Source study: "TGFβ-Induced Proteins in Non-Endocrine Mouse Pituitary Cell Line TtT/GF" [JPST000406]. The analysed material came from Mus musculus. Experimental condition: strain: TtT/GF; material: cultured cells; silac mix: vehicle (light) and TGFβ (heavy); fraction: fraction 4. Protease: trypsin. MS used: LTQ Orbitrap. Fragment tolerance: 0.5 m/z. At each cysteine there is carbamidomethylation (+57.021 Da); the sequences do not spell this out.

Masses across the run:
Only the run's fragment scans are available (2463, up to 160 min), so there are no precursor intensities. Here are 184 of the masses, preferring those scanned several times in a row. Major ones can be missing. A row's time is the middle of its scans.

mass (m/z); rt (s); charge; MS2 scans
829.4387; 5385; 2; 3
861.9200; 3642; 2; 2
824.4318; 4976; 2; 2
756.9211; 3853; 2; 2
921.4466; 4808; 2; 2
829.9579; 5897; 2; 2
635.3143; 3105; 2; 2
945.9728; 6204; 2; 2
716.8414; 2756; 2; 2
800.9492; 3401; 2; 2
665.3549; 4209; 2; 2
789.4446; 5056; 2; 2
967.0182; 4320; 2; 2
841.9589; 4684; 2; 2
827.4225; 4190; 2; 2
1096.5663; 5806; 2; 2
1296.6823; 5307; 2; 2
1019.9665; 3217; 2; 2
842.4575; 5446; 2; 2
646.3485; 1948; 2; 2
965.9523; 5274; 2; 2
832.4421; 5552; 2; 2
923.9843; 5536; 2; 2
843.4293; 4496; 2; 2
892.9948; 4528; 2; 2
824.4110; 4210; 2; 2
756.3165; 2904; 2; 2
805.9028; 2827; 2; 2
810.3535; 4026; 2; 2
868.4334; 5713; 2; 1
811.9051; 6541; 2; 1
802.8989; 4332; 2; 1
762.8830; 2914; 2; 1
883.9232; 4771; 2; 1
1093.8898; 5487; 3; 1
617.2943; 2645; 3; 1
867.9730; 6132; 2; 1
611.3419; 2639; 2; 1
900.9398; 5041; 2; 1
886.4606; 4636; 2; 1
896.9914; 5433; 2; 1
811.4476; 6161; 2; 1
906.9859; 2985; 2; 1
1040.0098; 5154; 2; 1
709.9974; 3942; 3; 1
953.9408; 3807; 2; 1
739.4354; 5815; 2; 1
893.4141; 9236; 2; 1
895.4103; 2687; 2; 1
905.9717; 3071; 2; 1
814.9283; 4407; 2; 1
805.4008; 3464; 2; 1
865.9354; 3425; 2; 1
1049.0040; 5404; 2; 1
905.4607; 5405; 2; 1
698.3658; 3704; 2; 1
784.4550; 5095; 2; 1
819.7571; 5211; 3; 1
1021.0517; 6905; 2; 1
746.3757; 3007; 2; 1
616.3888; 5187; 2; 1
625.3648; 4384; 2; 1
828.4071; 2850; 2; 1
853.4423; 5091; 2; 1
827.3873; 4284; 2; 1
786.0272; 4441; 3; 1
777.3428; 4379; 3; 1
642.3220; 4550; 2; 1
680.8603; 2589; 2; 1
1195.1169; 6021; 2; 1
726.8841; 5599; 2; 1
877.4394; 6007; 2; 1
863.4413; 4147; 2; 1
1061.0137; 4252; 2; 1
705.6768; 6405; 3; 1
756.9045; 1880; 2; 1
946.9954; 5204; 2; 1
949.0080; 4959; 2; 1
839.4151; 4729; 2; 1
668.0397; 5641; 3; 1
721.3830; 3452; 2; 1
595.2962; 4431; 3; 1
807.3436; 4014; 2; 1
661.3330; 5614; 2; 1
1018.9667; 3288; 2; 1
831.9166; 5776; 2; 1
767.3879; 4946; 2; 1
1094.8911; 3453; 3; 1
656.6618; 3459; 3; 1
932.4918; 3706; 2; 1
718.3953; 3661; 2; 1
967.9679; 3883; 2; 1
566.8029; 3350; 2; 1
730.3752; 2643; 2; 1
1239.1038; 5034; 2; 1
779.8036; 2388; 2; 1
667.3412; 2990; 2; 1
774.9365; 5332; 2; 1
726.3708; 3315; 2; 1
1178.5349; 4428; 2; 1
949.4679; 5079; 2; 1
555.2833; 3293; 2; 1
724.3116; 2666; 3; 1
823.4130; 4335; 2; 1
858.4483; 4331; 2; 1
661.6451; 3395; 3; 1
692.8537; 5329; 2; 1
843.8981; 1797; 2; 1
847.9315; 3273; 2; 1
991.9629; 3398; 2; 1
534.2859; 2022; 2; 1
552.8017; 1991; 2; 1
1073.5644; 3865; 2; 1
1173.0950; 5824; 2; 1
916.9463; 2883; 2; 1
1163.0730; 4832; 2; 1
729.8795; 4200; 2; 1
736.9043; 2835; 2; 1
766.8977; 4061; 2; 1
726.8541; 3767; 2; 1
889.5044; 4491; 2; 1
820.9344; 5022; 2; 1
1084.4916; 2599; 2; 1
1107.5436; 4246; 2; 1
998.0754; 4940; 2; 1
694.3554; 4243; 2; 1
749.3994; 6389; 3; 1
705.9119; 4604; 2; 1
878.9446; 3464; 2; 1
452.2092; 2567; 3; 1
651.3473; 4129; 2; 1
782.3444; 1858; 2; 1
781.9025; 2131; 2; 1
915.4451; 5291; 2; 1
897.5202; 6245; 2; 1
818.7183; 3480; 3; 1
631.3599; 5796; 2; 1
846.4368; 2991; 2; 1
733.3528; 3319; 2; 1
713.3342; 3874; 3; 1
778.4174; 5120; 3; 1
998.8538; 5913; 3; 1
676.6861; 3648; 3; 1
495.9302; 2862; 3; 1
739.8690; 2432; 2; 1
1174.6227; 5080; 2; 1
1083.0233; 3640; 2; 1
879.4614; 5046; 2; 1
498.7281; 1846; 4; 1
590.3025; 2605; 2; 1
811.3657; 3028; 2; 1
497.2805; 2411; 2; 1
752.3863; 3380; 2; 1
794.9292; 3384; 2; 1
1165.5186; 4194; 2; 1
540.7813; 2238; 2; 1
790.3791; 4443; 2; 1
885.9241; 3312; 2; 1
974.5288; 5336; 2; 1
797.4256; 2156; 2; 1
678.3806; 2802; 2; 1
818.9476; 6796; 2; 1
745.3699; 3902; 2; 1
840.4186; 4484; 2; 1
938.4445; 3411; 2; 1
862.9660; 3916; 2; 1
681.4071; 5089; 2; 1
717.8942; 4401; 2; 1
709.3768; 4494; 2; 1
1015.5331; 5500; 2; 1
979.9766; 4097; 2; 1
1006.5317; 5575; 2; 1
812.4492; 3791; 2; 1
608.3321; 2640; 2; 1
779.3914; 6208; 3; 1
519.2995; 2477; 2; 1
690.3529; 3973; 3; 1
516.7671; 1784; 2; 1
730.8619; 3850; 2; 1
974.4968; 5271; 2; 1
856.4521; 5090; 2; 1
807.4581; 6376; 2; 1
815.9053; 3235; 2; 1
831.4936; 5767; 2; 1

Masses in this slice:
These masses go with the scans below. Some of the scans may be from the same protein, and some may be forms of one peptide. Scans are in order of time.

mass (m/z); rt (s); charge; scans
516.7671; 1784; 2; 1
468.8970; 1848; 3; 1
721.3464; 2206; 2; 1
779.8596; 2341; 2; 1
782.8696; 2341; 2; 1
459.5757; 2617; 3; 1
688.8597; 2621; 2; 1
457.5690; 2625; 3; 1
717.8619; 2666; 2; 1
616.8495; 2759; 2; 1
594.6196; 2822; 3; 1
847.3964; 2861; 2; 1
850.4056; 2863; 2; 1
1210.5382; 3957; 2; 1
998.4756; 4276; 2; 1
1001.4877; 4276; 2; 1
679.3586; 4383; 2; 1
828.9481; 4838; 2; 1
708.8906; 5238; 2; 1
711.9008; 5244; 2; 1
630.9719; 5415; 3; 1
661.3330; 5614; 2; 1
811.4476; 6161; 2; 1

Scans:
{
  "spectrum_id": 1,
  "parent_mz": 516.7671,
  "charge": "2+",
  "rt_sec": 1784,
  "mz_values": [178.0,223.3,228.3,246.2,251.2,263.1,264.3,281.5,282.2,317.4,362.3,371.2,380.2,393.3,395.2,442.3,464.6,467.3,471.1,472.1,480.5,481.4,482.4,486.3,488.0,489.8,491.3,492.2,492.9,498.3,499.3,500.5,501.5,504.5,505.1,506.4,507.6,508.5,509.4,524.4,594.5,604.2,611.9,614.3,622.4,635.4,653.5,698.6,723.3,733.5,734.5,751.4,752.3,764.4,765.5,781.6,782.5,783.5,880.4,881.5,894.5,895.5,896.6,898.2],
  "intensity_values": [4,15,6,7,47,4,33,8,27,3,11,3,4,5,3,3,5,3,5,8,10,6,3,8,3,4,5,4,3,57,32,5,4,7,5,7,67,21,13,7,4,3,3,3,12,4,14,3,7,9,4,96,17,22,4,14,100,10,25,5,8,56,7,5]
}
Peptide candidates:
1. HLEELEEK[+6.0201] | 99%
Protein: Ras GTPase-activating protein-binding protein 2 (G3bp2, P97379)
Fragment matches: y(2) 282.2 | y(4) 524.4 | y(5) 653.5 | y(6) 782.5 | y(7) 895.5 | b(2) 251.2 | b(3) 380.2 | b(5) 622.4 | b(6) 751.4 | b(7) 880.4 | y(3)-H2O 393.3 | y(5)-H2O 635.4 | y(6)-H2O 764.4 | b(3)-H2O 362.3 | b(4)-H2O 491.3 | b(6)-H2O 733.5 | a(2) 223.3 | p-H2O²⁺ 507.6 | b(6)-H2O 13C 734.5 | b(6) 13C 752.3 | y(6)-H2O 13C 765.5 | y(6) 13C 783.5 | b(7) 13C 881.5 | y(7) 13C 896.6

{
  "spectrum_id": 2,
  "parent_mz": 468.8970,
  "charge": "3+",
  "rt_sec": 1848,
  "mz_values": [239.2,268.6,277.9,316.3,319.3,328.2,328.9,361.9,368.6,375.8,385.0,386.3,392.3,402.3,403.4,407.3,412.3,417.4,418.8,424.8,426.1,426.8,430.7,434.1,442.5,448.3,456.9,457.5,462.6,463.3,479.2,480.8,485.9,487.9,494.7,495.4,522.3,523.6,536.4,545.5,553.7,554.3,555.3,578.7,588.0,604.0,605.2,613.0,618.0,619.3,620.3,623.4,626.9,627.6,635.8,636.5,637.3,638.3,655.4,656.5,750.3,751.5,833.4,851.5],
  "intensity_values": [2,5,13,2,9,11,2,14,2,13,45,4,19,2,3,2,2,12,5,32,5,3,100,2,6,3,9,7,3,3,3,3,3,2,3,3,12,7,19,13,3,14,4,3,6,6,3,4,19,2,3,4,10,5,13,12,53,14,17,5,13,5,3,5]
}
Peptide candidates:
1. DDR[+6.0201]EDITHTYK[+6.0201] | 99%
Protein: Protein-glutamine gamma-glutamyltransferase 2 (Tgm2, P21981)
Fragment matches: y(2) 316.3 | y(4) 554.3 | y(4)²⁺ 277.9 | y(5) 655.4 | y(5)²⁺ 328.2 | y(6)²⁺ 385.0 | y(7)²⁺ 442.5 | y(9)²⁺ 588.0 | y(9)³⁺ 392.3 | y(10)³⁺ 430.7 | b(4) 522.3 | b(5) 637.3 | b(6) 750.3 | b(7) 851.5 | b(9)²⁺ 545.5 | b(10)²⁺ 626.9 | b(5)-H2O 619.3 | b(7)-H2O 833.4 | b(10)-H2O²⁺ 618.0 | b(5)²⁺ or y(5)-H2O²⁺ 319.3 | b(6)²⁺ or y(6)-H2O²⁺ 375.8 | y(3) or b(7)-H2O²⁺ 417.4 | b(9)-H2O²⁺ or y(4)-H2O 536.4 | y(4) 13C 555.3 | b(5) 13C 638.3 | y(5) 13C 656.5

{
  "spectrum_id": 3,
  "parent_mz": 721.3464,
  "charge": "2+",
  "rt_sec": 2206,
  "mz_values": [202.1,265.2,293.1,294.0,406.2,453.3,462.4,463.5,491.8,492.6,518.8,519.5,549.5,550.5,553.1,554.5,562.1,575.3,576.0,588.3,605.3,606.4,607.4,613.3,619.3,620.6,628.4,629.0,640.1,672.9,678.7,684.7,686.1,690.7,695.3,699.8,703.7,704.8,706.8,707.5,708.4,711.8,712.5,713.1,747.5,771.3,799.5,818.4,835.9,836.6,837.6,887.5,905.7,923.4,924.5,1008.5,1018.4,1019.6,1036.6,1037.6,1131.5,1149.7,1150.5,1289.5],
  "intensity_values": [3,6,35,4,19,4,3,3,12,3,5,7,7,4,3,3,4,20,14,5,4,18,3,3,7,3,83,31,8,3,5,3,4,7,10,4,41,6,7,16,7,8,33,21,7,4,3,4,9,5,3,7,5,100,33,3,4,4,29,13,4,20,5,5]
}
Peptide candidates:
1. YELISETGGSHDK[+6.0201] | 99%
Protein: Interleukin enhancer-binding factor 3 (Ilf3, Q9Z1X4) (or a close relative)
Fragment matches: y(5) 549.5 | y(7) 707.5 | y(9) 923.4 | y(9)²⁺ 462.4 | y(10) 1036.6 | y(10)²⁺ 518.8 | y(11) 1149.7 | y(11)²⁺ 575.3 | y(12)²⁺ 640.1 | b(2) 293.1 | b(3) 406.2 | b(4) 519.5 | b(12) 1289.5 | y(10)-H2O 1018.4 | a(2) 265.2 | b(5) or y(6) 606.4 | p-H2O²⁺ 712.5 | y(7) 13C 708.4 | y(9) 13C 924.5

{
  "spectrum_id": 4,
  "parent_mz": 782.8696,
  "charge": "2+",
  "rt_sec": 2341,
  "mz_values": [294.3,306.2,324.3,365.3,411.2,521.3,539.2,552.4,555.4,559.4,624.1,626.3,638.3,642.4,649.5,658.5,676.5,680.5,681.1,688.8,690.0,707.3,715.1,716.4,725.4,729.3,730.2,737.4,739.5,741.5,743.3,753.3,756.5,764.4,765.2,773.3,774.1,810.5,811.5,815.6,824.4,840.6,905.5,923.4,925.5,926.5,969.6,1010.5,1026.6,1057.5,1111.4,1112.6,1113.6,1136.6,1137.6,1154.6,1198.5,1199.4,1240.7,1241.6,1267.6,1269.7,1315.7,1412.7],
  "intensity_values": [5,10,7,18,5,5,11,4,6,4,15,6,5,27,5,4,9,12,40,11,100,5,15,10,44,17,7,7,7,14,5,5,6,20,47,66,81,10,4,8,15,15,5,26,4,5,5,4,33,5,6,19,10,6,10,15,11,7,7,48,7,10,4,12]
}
Peptide candidates:
1. DAHSQGEVVSCLEK[+6.0201] | 99%
Protein: Golgi apparatus protein 1 (Glg1, Q61543)
Fragment matches: y(4) 555.4 | y(5) 642.4 | y(6) 741.5 | y(7) 840.6 | y(8) 969.6 | y(9) 1026.6 | y(10) 1154.6 | y(11) 1241.6 | y(12)²⁺ 690.0 | b(3) 324.3 | b(4) 411.2 | b(5) 539.2 | b(8) 824.4 | b(9) 923.4 | b(10) 1010.5 | b(13) 1412.7 | y(10)-H2O 1136.6 | y(10)-NH3 1137.6 | y(12)-H2O²⁺ 681.1 | b(3)-H2O 306.2 | b(5)-H2O 521.3 | b(7)-H2O 707.3 | b(9)-H2O 905.5 | b(7) or y(13)²⁺ 725.4 | p-H2O²⁺ 774.1

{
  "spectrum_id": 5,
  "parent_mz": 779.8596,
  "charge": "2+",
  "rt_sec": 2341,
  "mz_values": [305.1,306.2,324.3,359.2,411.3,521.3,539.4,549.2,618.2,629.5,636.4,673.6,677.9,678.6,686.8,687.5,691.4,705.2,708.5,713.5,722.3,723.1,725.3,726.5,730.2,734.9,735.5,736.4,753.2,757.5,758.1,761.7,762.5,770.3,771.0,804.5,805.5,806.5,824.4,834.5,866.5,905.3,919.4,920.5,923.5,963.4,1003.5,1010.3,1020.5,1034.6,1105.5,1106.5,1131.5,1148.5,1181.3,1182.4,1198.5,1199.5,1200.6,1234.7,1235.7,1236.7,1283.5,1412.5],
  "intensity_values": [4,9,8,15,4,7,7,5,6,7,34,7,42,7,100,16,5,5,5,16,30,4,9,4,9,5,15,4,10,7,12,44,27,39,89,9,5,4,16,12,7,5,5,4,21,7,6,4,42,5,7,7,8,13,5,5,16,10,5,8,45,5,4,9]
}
Relative to scan 4, this peptide measures about 6.02 Da lighter. Shared peaks include scan 4's b(3), b(4), b(5), b(8), b(9) and b(13). Moved by the same mass: that scan's y(4) to 549.2, y(5) to 636.4, y(6) to 735.5, y(7) to 834.5, y(8) to 963.4.
Peptide candidates:
1. DAHSQGEVVSCLEK | 99%
Protein: Golgi apparatus protein 1 (Glg1, Q61543)
Fragment matches: y(4) 549.2 | y(5) 636.4 | y(6) 735.5 | y(7) 834.5 | y(8) 963.4 | y(9) 1020.5 | y(10) 1148.5 | y(11) 1235.7 | y(12)²⁺ 686.8 | y(13)²⁺ 722.3 | b(3) 324.3 | b(4) 411.3 | b(5) 539.4 | b(7) 725.3 | b(8) 824.4 | b(9) 923.5 | b(12) 1283.5 | b(13) 1412.5 | y(9)-NH3 1003.5 | y(10)-NH3 1131.5 | y(12)-H2O²⁺ 677.9 | y(13)-H2O²⁺ 713.5 | b(3)-H2O 306.2 | b(5)-H2O 521.3 | p-H2O²⁺ 771.0 | b(7) 13C 726.5 | y(6) 13C 736.4 | y(11) 13C 1236.7

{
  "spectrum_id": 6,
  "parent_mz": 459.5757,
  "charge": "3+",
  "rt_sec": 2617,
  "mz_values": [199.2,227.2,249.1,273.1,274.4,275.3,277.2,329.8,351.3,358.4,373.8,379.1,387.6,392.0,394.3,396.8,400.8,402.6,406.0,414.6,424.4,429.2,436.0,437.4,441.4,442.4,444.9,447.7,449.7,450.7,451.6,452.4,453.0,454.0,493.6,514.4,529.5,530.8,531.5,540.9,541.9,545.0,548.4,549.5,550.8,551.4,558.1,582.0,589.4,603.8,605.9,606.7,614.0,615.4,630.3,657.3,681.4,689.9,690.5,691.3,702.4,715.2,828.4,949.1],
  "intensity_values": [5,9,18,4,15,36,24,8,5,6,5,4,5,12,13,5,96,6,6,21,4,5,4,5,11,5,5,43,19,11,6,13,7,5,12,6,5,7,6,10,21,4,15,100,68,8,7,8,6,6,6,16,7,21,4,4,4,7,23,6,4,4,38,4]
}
Peptide candidates:
1. FEDHEGLPTVVK[+6.0201] | 99%
Protein: Cysteine--tRNA ligase, cytoplasmic (Cars1, Q9ER72)
Fragment matches: y(3) 351.3 | y(4) 452.4 | y(5) 549.5 | y(5)²⁺ 275.3 | y(9)²⁺ 493.6 | y(10)²⁺ 550.8 | y(11)²⁺ 615.4 | b(2) 277.2 | b(3) 392.0 | b(4) 529.5 | b(5)²⁺ 329.8 | b(6) 715.2 | b(6)²⁺ 358.4 | b(7) 828.4 | b(7)²⁺ 414.6 | y(5)-H2O 531.5 | y(10)-H2O²⁺ 541.9 | a(2) 249.1

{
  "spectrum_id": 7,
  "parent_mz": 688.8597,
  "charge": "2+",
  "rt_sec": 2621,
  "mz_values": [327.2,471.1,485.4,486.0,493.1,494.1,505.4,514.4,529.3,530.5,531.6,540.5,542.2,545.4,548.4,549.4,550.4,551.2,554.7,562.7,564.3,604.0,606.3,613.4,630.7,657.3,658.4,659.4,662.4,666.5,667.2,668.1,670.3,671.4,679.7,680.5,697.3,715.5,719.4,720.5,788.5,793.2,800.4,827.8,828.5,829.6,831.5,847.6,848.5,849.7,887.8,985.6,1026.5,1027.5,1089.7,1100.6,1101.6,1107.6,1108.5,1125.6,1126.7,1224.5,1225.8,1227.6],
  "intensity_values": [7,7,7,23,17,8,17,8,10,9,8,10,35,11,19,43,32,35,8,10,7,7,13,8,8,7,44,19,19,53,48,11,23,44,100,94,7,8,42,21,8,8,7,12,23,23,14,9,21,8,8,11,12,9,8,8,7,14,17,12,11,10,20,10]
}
The same neutral mass as scan 6, in a different charge state and at about the same time. Shared peaks include scan 6's b(4), b(7), y(5) and y(10)²⁺.
Peptide candidates:
1. FEDHEGLPTVVK[+6.0201] | 99%
Protein: Cysteine--tRNA ligase, cytoplasmic (Cars1, Q9ER72)
Fragment matches: y(5) 549.4 | y(6) 662.4 | y(7) 719.4 | y(8) 848.5 | y(9) 985.6 | y(10) 1100.6 | y(10)²⁺ 551.2 | b(4) 529.3 | b(5) 658.4 | b(7) 828.5 | b(9) 1026.5 | b(10) 1125.6 | b(11) 1224.5 | y(8)-NH3 831.5 | b(6)-H2O 697.3 | b(10)-H2O 1107.6 | a(7) 800.4 | p-H2O²⁺ 679.7 | b(5) 13C 659.4 | y(7) 13C 720.5 | y(8) 13C 849.7 | b(9) 13C 1027.5 | y(10) 13C 1101.6

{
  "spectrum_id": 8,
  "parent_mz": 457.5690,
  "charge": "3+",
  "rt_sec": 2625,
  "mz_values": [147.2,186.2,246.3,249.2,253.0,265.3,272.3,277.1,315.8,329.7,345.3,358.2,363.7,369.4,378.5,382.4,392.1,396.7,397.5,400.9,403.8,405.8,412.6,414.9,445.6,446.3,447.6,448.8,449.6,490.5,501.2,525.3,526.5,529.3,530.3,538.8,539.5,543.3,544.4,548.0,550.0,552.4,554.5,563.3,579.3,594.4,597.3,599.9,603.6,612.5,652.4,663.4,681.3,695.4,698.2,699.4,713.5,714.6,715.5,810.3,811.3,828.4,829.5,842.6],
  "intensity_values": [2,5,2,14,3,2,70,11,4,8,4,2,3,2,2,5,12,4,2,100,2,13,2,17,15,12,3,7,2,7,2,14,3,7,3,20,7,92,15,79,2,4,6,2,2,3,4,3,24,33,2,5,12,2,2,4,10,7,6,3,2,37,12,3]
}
Compared with scan 7, this peptide measures about 6.02 Da lighter. Recurring here: that scan's b(4) and b(7). Shifted by that mass, divided by the ion's charge: scan 7's y(5) to 543.3, y(7) to 713.5, y(8) to 842.6, y(10)²⁺ to 548.0.
Peptide candidates:
1. FEDHEGLPTVVK | 99%
Protein: Cysteine--tRNA ligase, cytoplasmic (Cars1, Q9ER72)
Fragment matches: y(3) 345.3 | y(4) 446.3 | y(5) 543.3 | y(5)²⁺ 272.3 | y(7) 713.5 | y(8) 842.6 | y(9)²⁺ 490.5 | y(10)²⁺ 548.0 | y(11)²⁺ 612.5 | b(2) 277.1 | b(3) 392.1 | b(4) 529.3 | b(5)²⁺ 329.7 | b(6)²⁺ 358.2 | b(7) 828.4 | b(7)²⁺ 414.9 | b(10)²⁺ 563.3 | y(5)-H2O 525.3 | y(7)-H2O 695.4 | y(10)-H2O²⁺ 538.8 | b(7)-H2O 810.3 | b(7)-H2O²⁺ 405.8 | a(2) 249.2 | a(4) 501.2 | y(5)-H2O 13C 526.5 | b(4) 13C 530.3 | y(5) 13C 544.4 | b(7)-H2O 13C 811.3 | b(7) 13C 829.5

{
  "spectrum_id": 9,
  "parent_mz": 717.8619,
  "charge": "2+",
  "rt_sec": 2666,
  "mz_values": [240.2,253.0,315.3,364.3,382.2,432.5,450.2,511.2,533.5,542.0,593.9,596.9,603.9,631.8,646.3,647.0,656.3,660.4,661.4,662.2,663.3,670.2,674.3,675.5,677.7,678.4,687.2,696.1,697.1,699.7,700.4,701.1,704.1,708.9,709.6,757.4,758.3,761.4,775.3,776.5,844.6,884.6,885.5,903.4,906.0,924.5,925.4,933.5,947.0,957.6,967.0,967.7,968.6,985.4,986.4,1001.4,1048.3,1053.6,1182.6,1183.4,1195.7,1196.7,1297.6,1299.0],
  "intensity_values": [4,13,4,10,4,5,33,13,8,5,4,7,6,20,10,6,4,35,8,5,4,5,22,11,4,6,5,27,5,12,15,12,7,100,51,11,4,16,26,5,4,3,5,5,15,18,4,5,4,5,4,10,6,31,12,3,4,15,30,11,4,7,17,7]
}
Peptide candidates:
1. HDEEYTPLPLSK[+6.0201] | 99%
Protein: Phospholipase A and acyltransferase 3 (Plaat3, Q8R3U1)
Fragment matches: y(2) 240.2 | y(4) 450.2 | y(6) 660.4 | y(7) 761.4 | y(8) 924.5 | y(9) 1053.6 | y(10) 1182.6 | y(11) 1297.6 | b(2) 253.0 | b(3) 382.2 | b(4) 511.2 | b(5) 674.3 | b(6) 775.3 | b(8) 985.4 | b(5)-H2O 656.3 | b(6)-H2O 757.4 | a(5) 646.3 | p-H2O²⁺ 708.9 | y(6) 13C 661.4 | b(6)-H2O 13C 758.3 | b(6) 13C 776.5 | y(8) 13C 925.4 | b(8) 13C 986.4

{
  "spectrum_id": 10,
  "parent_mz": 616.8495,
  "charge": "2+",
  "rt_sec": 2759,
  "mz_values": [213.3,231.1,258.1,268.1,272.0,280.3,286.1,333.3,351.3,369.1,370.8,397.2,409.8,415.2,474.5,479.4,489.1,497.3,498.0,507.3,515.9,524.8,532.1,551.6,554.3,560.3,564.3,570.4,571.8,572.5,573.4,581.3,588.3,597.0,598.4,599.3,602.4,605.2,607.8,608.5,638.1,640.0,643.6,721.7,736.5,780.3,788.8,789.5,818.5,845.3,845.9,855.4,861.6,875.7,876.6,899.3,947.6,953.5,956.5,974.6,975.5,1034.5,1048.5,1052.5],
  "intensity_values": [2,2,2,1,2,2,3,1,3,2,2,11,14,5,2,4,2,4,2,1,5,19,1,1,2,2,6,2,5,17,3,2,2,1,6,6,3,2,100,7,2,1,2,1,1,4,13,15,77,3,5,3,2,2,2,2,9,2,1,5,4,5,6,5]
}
Peptide candidates:
1. LATEPLEQAVR[+6.0201] | 99%
Protein: Cysteine--tRNA ligase, cytoplasmic (Cars1, Q9ER72)
Fragment matches: y(2) 280.3 | y(3) 351.3 | y(4) 479.4 | y(7) 818.5 | y(7)²⁺ 409.8 | y(8) 947.6 | y(9) 1048.5 | y(9)²⁺ 524.8 | b(4) 415.2 | b(9) 953.5 | b(10) 1052.5 | b(4)-H2O 397.2 | p-H2O²⁺ 607.8

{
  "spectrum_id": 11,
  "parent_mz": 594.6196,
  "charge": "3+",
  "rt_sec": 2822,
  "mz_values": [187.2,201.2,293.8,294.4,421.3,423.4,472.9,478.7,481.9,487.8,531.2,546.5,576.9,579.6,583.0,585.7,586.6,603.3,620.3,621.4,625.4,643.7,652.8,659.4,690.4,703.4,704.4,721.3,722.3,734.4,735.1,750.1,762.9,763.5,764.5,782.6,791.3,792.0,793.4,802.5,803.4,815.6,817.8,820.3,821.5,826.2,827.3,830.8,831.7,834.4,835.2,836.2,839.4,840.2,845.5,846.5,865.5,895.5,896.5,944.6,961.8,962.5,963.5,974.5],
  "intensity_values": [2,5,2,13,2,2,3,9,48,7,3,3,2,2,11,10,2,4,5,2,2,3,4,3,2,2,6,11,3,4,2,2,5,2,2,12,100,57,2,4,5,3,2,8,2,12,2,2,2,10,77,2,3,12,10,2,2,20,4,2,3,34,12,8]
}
Peptide candidates:
1. ISGGYENVPTDDIHMK[+6.0201] | 99%
Protein: Procollagen-lysine,2-oxoglutarate 5-dioxygenase 2 (Plod2, Q9R0B9)
Fragment matches: y(7) 865.5 | y(8) 962.5 | y(8)²⁺ 481.9 | y(9)²⁺ 531.2 | y(11)²⁺ 652.8 | y(12)²⁺ 734.4 | y(13)²⁺ 762.9 | y(14)²⁺ 791.3 | y(15)²⁺ 835.2 | b(2) 201.2 | b(7) 721.3 | b(8) 820.3 | b(15)²⁺ 815.6 | y(14)-H2O²⁺ 782.6 | b(7)-H2O 703.4 | b(7)-NH3 704.4 | b(7) 13C 722.3 | y(8) 13C 963.5

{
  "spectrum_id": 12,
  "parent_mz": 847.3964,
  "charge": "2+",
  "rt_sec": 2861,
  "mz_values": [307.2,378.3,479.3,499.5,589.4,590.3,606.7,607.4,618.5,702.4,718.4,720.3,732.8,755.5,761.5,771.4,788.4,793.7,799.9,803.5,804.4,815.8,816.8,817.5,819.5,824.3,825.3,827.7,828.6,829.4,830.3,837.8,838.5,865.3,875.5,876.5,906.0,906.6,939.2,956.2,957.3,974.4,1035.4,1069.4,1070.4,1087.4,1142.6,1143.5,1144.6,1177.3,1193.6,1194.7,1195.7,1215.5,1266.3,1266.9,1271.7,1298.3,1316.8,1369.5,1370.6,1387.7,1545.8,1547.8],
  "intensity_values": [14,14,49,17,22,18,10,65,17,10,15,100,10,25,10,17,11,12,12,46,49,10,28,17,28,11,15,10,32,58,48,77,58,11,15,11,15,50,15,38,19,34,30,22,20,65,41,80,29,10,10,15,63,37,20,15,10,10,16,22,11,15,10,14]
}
Peptide candidates:
1. ALNEACESVIQTACK | 99%
Protein: Golgi apparatus protein 1 (Glg1, Q61543)
Fragment matches: y(2) 307.2 | y(3) 378.3 | y(4) 479.3 | y(5) 607.4 | y(6) 720.3 | y(7) 819.5 | y(8) 906.6 | y(9) 1035.4 | y(10) 1195.7 | y(13)²⁺ 755.5 | b(5) 499.5 | b(7) 788.4 | b(8) 875.5 | b(9) 974.4 | b(10) 1087.4 | b(11) 1215.5 | b(12) 1316.8 | b(13) 1387.7 | b(14) 1547.8 | y(6)-H2O 702.4 | b(7)-NH3 771.4 | b(10)-H2O 1069.4 | b(13)-H2O 1369.5 | y(10)-H2O²⁺ or y(5)-H2O 589.4 | p-H2O²⁺ 838.5 | b(13)-H2O 13C 1370.6

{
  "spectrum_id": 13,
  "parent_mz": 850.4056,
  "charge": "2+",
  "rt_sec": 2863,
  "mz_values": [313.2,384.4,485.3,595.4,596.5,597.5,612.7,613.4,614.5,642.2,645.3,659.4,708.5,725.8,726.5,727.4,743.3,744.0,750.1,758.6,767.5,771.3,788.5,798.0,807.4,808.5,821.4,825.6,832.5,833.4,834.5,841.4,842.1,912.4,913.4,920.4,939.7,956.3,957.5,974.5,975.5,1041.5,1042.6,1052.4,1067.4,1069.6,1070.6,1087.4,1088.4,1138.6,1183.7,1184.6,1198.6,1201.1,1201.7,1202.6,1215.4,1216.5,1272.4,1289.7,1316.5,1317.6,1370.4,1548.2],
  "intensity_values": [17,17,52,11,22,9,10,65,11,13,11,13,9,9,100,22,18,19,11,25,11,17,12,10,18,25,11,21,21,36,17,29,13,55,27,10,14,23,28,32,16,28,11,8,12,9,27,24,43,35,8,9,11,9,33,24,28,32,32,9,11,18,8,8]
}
Against scan 12, this peptide measures about 6.02 Da heavier. The peaks in common include that scan's b(7), b(9), b(10), b(11) and b(12). Shifted by that mass: scan 12's y(2) to 313.2, y(3) to 384.4, y(4) to 485.3, y(5) to 613.4, y(6) to 726.5.
Peptide candidates:
1. ALNEACESVIQTACK[+6.0201] | 99%
Protein: Golgi apparatus protein 1 (Glg1, Q61543)
Fragment matches: y(2) 313.2 | y(3) 384.4 | y(4) 485.3 | y(5) 613.4 | y(6) 726.5 | y(7) 825.6 | y(8) 912.4 | y(9) 1041.5 | y(10) 1201.7 | y(11) 1272.4 | y(13)²⁺ 758.6 | b(6) 659.4 | b(7) 788.5 | b(9) 974.5 | b(10) 1087.4 | b(11) 1215.4 | b(12) 1316.5 | y(6)-H2O 708.5 | y(7)-H2O 807.4 | y(7)-NH3 808.5 | y(10)-NH3 1184.6 | b(6)-NH3 642.2 | b(7)-NH3 771.3 | b(9)-H2O 956.3 | b(9)-NH3 957.5 | b(10)-H2O 1069.6 | b(10)-NH3 1070.6 | b(11)-NH3 1198.6 | p-H2O²⁺ 841.4 | y(5) 13C 614.5 | y(6) 13C 727.4 | y(8) 13C 913.4 | b(9) 13C 975.5 | y(9) 13C 1042.6 | y(10) 13C 1202.6

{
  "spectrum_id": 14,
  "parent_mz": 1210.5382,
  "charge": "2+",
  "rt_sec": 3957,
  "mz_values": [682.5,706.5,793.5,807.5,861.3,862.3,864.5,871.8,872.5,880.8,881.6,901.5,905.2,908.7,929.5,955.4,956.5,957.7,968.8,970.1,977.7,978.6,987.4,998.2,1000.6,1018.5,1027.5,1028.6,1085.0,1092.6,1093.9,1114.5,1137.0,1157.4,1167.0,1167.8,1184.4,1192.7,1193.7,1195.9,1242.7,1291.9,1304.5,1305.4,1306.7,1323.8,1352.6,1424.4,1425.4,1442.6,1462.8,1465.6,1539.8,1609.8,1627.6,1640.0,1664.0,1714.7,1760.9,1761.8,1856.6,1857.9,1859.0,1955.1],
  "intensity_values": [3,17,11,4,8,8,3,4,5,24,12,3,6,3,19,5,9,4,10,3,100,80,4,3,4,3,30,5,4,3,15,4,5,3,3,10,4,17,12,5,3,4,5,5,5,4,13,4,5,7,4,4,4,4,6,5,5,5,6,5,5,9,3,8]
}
Peptide candidates:
1. VFCNMETGETCINASPMTVPR[+6.0201] | 85%
Protein: Collagen alpha-1(III) chain (Col3a1, P08121)
Fragment matches: y(6) 706.5 | y(7) 793.5 | y(12) 1352.6 | y(15) 1640.0 | b(12) 1442.6 | b(14) 1627.6 | b(15) 1714.7 | b(14)-H2O 1609.8

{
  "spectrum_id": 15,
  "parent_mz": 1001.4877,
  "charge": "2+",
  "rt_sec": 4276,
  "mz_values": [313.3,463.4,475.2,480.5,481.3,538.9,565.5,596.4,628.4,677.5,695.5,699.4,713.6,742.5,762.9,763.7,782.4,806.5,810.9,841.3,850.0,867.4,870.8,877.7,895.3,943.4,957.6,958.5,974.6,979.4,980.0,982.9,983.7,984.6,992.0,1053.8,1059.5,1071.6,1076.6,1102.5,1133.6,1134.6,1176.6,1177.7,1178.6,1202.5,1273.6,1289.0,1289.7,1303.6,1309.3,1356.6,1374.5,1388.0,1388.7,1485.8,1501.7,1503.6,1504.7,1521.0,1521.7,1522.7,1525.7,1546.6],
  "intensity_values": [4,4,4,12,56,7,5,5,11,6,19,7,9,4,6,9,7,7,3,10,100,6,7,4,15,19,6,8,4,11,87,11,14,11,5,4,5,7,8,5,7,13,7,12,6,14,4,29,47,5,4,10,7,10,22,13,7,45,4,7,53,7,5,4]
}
Peptide candidates:
1. VLGSGSLVSMQDEAFPACK[+6.0201] | 99%
Protein: Microtubule-associated protein 1S (Map1s, Q8C052)
Fragment matches: y(2) 313.3 | y(4) 481.3 | y(5) 628.4 | y(6) 699.4 | y(8) 943.4 | y(9) 1071.6 | y(10) 1202.5 | y(11) 1289.7 | y(12) 1388.7 | y(13) 1501.7 | y(17)²⁺ 895.3 | b(8) 713.6 | b(11) 1059.5 | b(13) 1303.6 | b(15) 1521.7 | y(4)-H2O 463.4 | b(7)-H2O 596.4 | b(8)-H2O 695.5 | b(9)-H2O 782.4 | b(14)-H2O 1356.6 | b(15)-H2O 1503.6 | b(15) 13C 1522.7

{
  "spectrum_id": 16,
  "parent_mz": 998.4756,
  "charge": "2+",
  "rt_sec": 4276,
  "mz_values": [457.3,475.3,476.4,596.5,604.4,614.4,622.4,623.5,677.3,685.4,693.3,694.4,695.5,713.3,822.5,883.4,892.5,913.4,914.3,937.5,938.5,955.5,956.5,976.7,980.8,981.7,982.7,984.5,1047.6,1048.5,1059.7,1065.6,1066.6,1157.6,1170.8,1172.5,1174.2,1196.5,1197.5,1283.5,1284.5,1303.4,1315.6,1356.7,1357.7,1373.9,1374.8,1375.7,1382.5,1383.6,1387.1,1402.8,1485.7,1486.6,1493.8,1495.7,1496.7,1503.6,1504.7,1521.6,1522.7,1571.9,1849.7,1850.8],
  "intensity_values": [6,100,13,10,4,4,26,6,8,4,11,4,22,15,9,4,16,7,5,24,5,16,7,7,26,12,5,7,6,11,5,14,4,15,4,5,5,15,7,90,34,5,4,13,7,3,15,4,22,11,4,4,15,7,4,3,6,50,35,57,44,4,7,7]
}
Against scan 15, this peptide measures about 6.02 Da lighter. Recurring here: that scan's b(8), b(11) and b(15). Shifted by that mass: scan 15's y(4) to 475.3, y(5) to 622.4, y(6) to 693.3, y(8) to 937.5, y(9) to 1065.6.
Peptide candidates:
1. VLGSGSLVSMQDEAFPACK | 99%
Protein: Microtubule-associated protein 1S (Map1s, Q8C052)
Fragment matches: y(4) 475.3 | y(5) 622.4 | y(6) 693.3 | y(7) 822.5 | y(8) 937.5 | y(9) 1065.6 | y(10) 1196.5 | y(11) 1283.5 | y(12) 1382.5 | y(13) 1495.7 | y(17)²⁺ 892.5 | b(7) 614.4 | b(8) 713.3 | b(11) 1059.7 | b(14) 1374.8 | b(15) 1521.6 | b(18) 1849.7 | y(4)-H2O 457.3 | y(5)-H2O 604.4 | y(9)-H2O 1047.6 | y(9)-NH3 1048.5 | y(17)-H2O²⁺ 883.4 | b(7)-H2O 596.5 | b(8)-H2O 695.5 | b(10)-H2O 913.4 | b(12)-NH3 1157.6 | b(14)-H2O 1356.7 | b(15)-H2O 1503.6 | a(8) 685.4 | a(15) 1493.8 | y(4) 13C 476.4 | y(5) 13C 623.5 | y(6) 13C 694.4 | b(10)-H2O 13C 914.3 | y(8) 13C 938.5 | y(9) 13C 1066.6 | y(10) 13C 1197.5 | y(11) 13C 1284.5 | b(14) 13C 1375.7 | y(12) 13C 1383.6 | b(15)-H2O 13C 1504.7 | b(15) 13C 1522.7 | b(18) 13C 1850.8

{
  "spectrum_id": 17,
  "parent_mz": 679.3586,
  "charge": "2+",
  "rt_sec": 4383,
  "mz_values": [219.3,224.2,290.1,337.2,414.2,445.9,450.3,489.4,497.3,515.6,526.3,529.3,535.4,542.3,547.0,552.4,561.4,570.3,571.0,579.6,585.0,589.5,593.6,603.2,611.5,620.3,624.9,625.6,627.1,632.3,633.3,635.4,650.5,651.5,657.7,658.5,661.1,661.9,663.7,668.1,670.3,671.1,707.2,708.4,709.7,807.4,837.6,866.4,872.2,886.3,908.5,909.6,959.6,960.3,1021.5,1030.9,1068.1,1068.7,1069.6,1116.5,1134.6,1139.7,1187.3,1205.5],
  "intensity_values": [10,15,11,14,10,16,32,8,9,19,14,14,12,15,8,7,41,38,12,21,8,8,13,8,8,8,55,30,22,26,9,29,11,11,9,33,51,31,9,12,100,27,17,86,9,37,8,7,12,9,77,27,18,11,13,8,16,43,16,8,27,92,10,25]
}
Peptide candidates:
1. FAACTVEEILAK[+6.0201] | 99%
Protein: 182 kDa tankyrase-1-binding protein (Tnks1bp1, P58871)
Fragment matches: y(2) 224.2 | y(3) 337.2 | y(5) 579.6 | y(6) 708.4 | y(7) 807.4 | y(8) 908.5 | y(9) 1068.7 | y(10) 1139.7 | y(10)²⁺ 570.3 | b(2) 219.3 | b(3) 290.1 | b(9) 1021.5 | b(10) 1134.6 | b(11) 1205.5 | b(6)-H2O 632.3 | b(10)-H2O 1116.5 | b(4) or y(4) 450.3 | y(5)-H2O or y(10)-H2O²⁺ 561.4 | p-H2O²⁺ 670.3 | b(6)-H2O 13C 633.3 | y(8) 13C 909.6 | y(9) 13C 1069.6

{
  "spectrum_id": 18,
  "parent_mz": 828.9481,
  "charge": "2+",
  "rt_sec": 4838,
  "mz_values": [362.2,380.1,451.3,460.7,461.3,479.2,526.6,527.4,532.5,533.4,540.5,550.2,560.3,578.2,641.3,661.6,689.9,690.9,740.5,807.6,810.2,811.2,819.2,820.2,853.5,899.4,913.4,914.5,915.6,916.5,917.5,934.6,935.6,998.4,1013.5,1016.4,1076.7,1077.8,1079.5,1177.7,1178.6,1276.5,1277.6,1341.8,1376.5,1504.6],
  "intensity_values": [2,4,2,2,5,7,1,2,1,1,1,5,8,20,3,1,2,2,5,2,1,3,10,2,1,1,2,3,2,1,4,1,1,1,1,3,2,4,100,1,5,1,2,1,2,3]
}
Peptide candidates:
1. VSEYVPEIVNFVQK[+6.0201] | 99%
Protein: Cysteine--tRNA ligase, cytoplasmic (Cars1, Q9ER72)
Fragment matches: y(3) 380.1 | y(5) 641.3 | y(6) 740.5 | y(9) 1079.5 | y(10) 1178.6 | b(4) 479.2 | b(5) 578.2 | b(8) 917.5 | b(9) 1016.4 | b(11) 1277.6 | b(12) 1376.5 | b(13) 1504.6 | b(4)-H2O 461.3 | b(5)-H2O 560.3 | b(9)-H2O 998.4 | a(5) 550.2

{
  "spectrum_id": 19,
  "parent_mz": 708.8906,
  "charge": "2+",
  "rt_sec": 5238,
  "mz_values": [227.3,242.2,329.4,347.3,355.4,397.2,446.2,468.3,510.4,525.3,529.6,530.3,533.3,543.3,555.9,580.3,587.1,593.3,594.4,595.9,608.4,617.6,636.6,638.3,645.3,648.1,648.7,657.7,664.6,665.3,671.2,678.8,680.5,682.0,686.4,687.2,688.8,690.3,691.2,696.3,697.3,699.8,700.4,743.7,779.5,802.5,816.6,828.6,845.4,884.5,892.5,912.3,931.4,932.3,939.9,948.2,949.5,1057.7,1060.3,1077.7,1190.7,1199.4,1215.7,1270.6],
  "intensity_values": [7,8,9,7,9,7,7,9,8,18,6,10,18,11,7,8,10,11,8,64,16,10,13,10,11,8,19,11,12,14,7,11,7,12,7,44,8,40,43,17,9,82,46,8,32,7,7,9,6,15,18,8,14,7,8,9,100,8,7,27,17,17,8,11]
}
Peptide candidates:
1. LLLQGLMDSVEAK | 99%
Protein: Proteasome adapter and scaffold protein ECM29 (Ecpas, Q6PDI5)
Fragment matches: y(3) 347.3 | y(4) 446.2 | y(5) 533.3 | y(7) 779.5 | y(8) 892.5 | y(9) 949.5 | y(10) 1077.7 | y(11) 1190.7 | y(11)²⁺ 595.9 | b(2) 227.3 | b(4) 468.3 | b(5) 525.3 | b(6) 638.3 | b(8) 884.5 | b(12) 1270.6 | y(9)-H2O 931.4 | p-H2O²⁺ 699.8 | y(9)-H2O 13C 932.3

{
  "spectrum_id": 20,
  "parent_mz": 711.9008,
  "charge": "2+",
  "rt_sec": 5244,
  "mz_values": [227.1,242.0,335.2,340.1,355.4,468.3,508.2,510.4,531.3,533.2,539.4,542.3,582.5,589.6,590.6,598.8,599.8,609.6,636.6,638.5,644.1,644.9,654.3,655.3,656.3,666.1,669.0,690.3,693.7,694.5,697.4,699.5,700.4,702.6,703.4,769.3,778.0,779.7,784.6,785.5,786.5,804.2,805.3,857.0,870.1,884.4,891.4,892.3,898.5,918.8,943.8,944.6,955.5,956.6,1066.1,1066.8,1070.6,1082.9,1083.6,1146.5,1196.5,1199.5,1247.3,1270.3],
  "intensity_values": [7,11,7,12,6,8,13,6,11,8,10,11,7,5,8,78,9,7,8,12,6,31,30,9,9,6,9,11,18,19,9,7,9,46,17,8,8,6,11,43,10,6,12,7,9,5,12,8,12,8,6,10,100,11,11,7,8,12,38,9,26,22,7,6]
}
Relative to scan 19, the neutral mass is about 6.02 Da heavier. The peaks in common include scan 19's b(2), b(4), b(6) and b(8). Moved by the same mass: scan 19's y(5) to 539.4, y(7) to 785.5, y(8) to 898.5, y(9) to 955.5, y(10) to 1083.6.
Peptide candidates:
1. LLLQGLMDSVEAK[+6.0201] | 99%
Protein: Proteasome adapter and scaffold protein ECM29 (Ecpas, Q6PDI5)
Fragment matches: y(5) 539.4 | y(6) 654.3 | y(7) 785.5 | y(8) 898.5 | y(9) 955.5 | y(10) 1083.6 | y(10)²⁺ 542.3 | y(11) 1196.5 | y(11)²⁺ 598.8 | b(2) 227.1 | b(3) 340.1 | b(4) 468.3 | b(6) 638.5 | b(7) 769.3 | b(8) 884.4 | b(10) 1070.6 | b(11) 1199.5 | y(3)-H2O 335.2 | b(5)-NH3 508.2 | p-H2O²⁺ 702.6 | y(6) 13C 655.3 | y(7) 13C 786.5 | y(9) 13C 956.6

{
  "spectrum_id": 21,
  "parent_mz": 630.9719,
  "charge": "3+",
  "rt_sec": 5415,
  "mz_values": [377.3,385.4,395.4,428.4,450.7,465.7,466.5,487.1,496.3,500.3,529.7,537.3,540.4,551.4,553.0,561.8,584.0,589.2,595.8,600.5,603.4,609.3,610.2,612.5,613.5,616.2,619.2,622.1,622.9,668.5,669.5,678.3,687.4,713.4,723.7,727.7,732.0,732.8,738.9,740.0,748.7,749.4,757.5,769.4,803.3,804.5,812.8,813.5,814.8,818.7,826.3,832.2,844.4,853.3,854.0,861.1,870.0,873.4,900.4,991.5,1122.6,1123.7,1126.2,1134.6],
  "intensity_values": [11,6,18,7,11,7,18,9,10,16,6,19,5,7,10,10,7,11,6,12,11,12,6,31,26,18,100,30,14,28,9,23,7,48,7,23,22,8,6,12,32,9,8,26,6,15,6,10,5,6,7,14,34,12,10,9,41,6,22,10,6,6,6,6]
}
Peptide candidates:
1. NATNVEQSFMTMAAEIK[+6.0201] | 99%
Protein: Ras-related protein Rab-1A (Rab1a, P62821)
Fragment matches: y(3) 395.4 | y(4) 466.5 | y(5) 537.3 | y(6) 668.5 | y(7) 769.4 | y(7)²⁺ 385.4 | y(8) 900.4 | y(8)²⁺ 450.7 | y(10) 1134.6 | y(14)²⁺ 803.3 | b(5) 500.3 | b(7) 757.5 | b(8) 844.4 | b(9) 991.5 | b(9)²⁺ 496.3 | b(10) 1122.6 | b(10)²⁺ 561.8 | b(11)²⁺ 612.5 | b(12)²⁺ 678.3 | b(13)²⁺ 713.4 | b(14)²⁺ 748.7 | b(15)²⁺ 813.5 | b(16)²⁺ 870.0 | y(3)-H2O 377.3 | y(12)-H2O²⁺ 687.4 | b(10)-H2O²⁺ 553.0 | b(11)-H2O²⁺ 603.4 | b(14)-H2O²⁺ 740.0 | b(15)-H2O²⁺ 804.5 | b(16)-H2O²⁺ 861.1 | y(6) 13C 669.5

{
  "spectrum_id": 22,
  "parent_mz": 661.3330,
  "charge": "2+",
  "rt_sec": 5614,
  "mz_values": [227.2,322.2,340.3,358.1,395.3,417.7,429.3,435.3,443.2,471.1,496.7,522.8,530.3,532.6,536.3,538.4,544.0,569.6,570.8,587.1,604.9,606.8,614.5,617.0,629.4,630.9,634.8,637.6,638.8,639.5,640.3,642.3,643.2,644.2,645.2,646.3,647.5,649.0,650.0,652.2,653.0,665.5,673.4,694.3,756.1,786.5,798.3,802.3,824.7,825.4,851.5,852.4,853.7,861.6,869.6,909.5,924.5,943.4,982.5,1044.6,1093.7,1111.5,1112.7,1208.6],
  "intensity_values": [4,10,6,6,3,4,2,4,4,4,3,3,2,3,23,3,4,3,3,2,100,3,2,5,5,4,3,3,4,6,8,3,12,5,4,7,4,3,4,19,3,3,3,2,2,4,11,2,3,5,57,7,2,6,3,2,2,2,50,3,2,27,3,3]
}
Peptide candidates:
1. LPEMWETLFR | 99%
Protein: Proteasome adapter and scaffold protein ECM29 (Ecpas, Q6PDI5)
Fragment matches: y(3) 435.3 | y(4) 536.3 | y(5) 665.5 | y(6) 851.5 | y(7) 982.5 | y(8) 1111.5 | y(9) 1208.6 | y(9)²⁺ 604.9 | b(3) 340.3 | b(6) 786.5 | b(5)-NH3 640.3 | y(2) or b(3)-H2O 322.2 | p-H2O²⁺ 652.2 | y(6) 13C 852.4 | y(8) 13C 1112.7

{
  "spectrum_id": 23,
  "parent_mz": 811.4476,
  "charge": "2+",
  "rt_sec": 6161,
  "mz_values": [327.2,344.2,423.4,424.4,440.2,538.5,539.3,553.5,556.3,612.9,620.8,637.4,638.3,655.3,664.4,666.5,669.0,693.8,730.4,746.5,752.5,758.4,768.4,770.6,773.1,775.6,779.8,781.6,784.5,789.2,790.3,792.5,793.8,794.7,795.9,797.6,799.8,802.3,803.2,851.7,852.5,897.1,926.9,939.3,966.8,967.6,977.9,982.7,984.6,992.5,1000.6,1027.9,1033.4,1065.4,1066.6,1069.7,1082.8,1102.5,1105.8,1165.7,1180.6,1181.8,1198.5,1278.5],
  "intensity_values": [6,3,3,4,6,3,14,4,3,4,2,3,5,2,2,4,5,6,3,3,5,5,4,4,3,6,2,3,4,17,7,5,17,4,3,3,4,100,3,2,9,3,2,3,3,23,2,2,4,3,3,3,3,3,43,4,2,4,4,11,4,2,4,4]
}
Peptide candidates:
1. QSQLVVDWLESIAK[+6.0201] | 99%
Protein: Nuclear pore complex protein Nup107 (Nup107, Q8BH74)
Fragment matches: y(4) 424.4 | y(5) 553.5 | y(6) 666.5 | y(7) 852.5 | y(8) 967.6 | y(9) 1066.6 | y(10) 1165.7 | b(3) 344.2 | b(5) 556.3 | b(7) 770.6 | b(9) 1069.7 | b(3)-NH3 327.2 | b(4)-NH3 440.2 | b(5)-NH3 539.3 | b(6)-H2O 637.4 | b(6)-NH3 638.3 | b(7)-H2O 752.5 | b(10)-H2O 1180.6 | p-H2O²⁺ 802.3

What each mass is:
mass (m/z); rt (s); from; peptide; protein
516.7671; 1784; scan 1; HLEELEEK[+6.0201]; G3bp2
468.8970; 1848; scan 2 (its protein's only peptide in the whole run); DDR[+6.0201]EDITHTYK[+6.0201]; Tgm2 (rests on one peptide)
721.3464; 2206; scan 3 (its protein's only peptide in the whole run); YELISETGGSHDK[+6.0201]; Ilf3 (or a close relative) (rests on one peptide)
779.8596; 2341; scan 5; DAHSQGEVVSCLEK; Glg1
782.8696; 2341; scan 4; DAHSQGEVVSCLEK[+6.0201]; Glg1
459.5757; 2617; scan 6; FEDHEGLPTVVK[+6.0201]; Cars1
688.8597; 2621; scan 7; FEDHEGLPTVVK[+6.0201]; Cars1
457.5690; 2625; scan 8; FEDHEGLPTVVK; Cars1
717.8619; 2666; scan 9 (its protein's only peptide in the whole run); HDEEYTPLPLSK[+6.0201]; Plaat3 (rests on one peptide)
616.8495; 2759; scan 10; LATEPLEQAVR[+6.0201]; Cars1
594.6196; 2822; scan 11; ISGGYENVPTDDIHMK[+6.0201]; Plod2
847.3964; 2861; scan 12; ALNEACESVIQTACK; Glg1
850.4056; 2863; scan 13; ALNEACESVIQTACK[+6.0201]; Glg1
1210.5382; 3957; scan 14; VFCNMETGETCINASPMTVPR[+6.0201]; Col3a1
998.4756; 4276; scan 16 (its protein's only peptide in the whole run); VLGSGSLVSMQDEAFPACK; Map1s (rests on one peptide)
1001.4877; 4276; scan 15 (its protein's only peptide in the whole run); VLGSGSLVSMQDEAFPACK[+6.0201]; Map1s (rests on one peptide)
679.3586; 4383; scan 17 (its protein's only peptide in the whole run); FAACTVEEILAK[+6.0201]; Tnks1bp1 (rests on one peptide)
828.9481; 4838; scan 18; VSEYVPEIVNFVQK[+6.0201]; Cars1
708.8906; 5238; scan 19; LLLQGLMDSVEAK; Ecpas
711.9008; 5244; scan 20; LLLQGLMDSVEAK[+6.0201]; Ecpas
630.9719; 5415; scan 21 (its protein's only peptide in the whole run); NATNVEQSFMTMAAEIK[+6.0201]; Rab1a (rests on one peptide)
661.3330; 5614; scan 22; LPEMWETLFR; Ecpas
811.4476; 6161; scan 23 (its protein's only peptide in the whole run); QSQLVVDWLESIAK[+6.0201]; Nup107 (rests on one peptide)

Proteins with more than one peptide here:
- Scans 4, 5, 12 and 13: 2 peptides of Golgi apparatus protein 1 (Glg1, Q61543). These scans cover residues 255-268 and 498-512 of its 1175 residues.
- Scans 6, 7, 8, 10 and 18: 3 peptides of Cysteine--tRNA ligase, cytoplasmic (Cars1, Q9ER72). These scans cover residues 244-254, 324-337 and 712-723 of its 831 residues.
- Scans 19, 20 and 22: 2 peptides of Proteasome adapter and scaffold protein ECM29 (Ecpas, Q6PDI5). These scans cover residues 875-887 and 1197-1206 of its 1840 residues.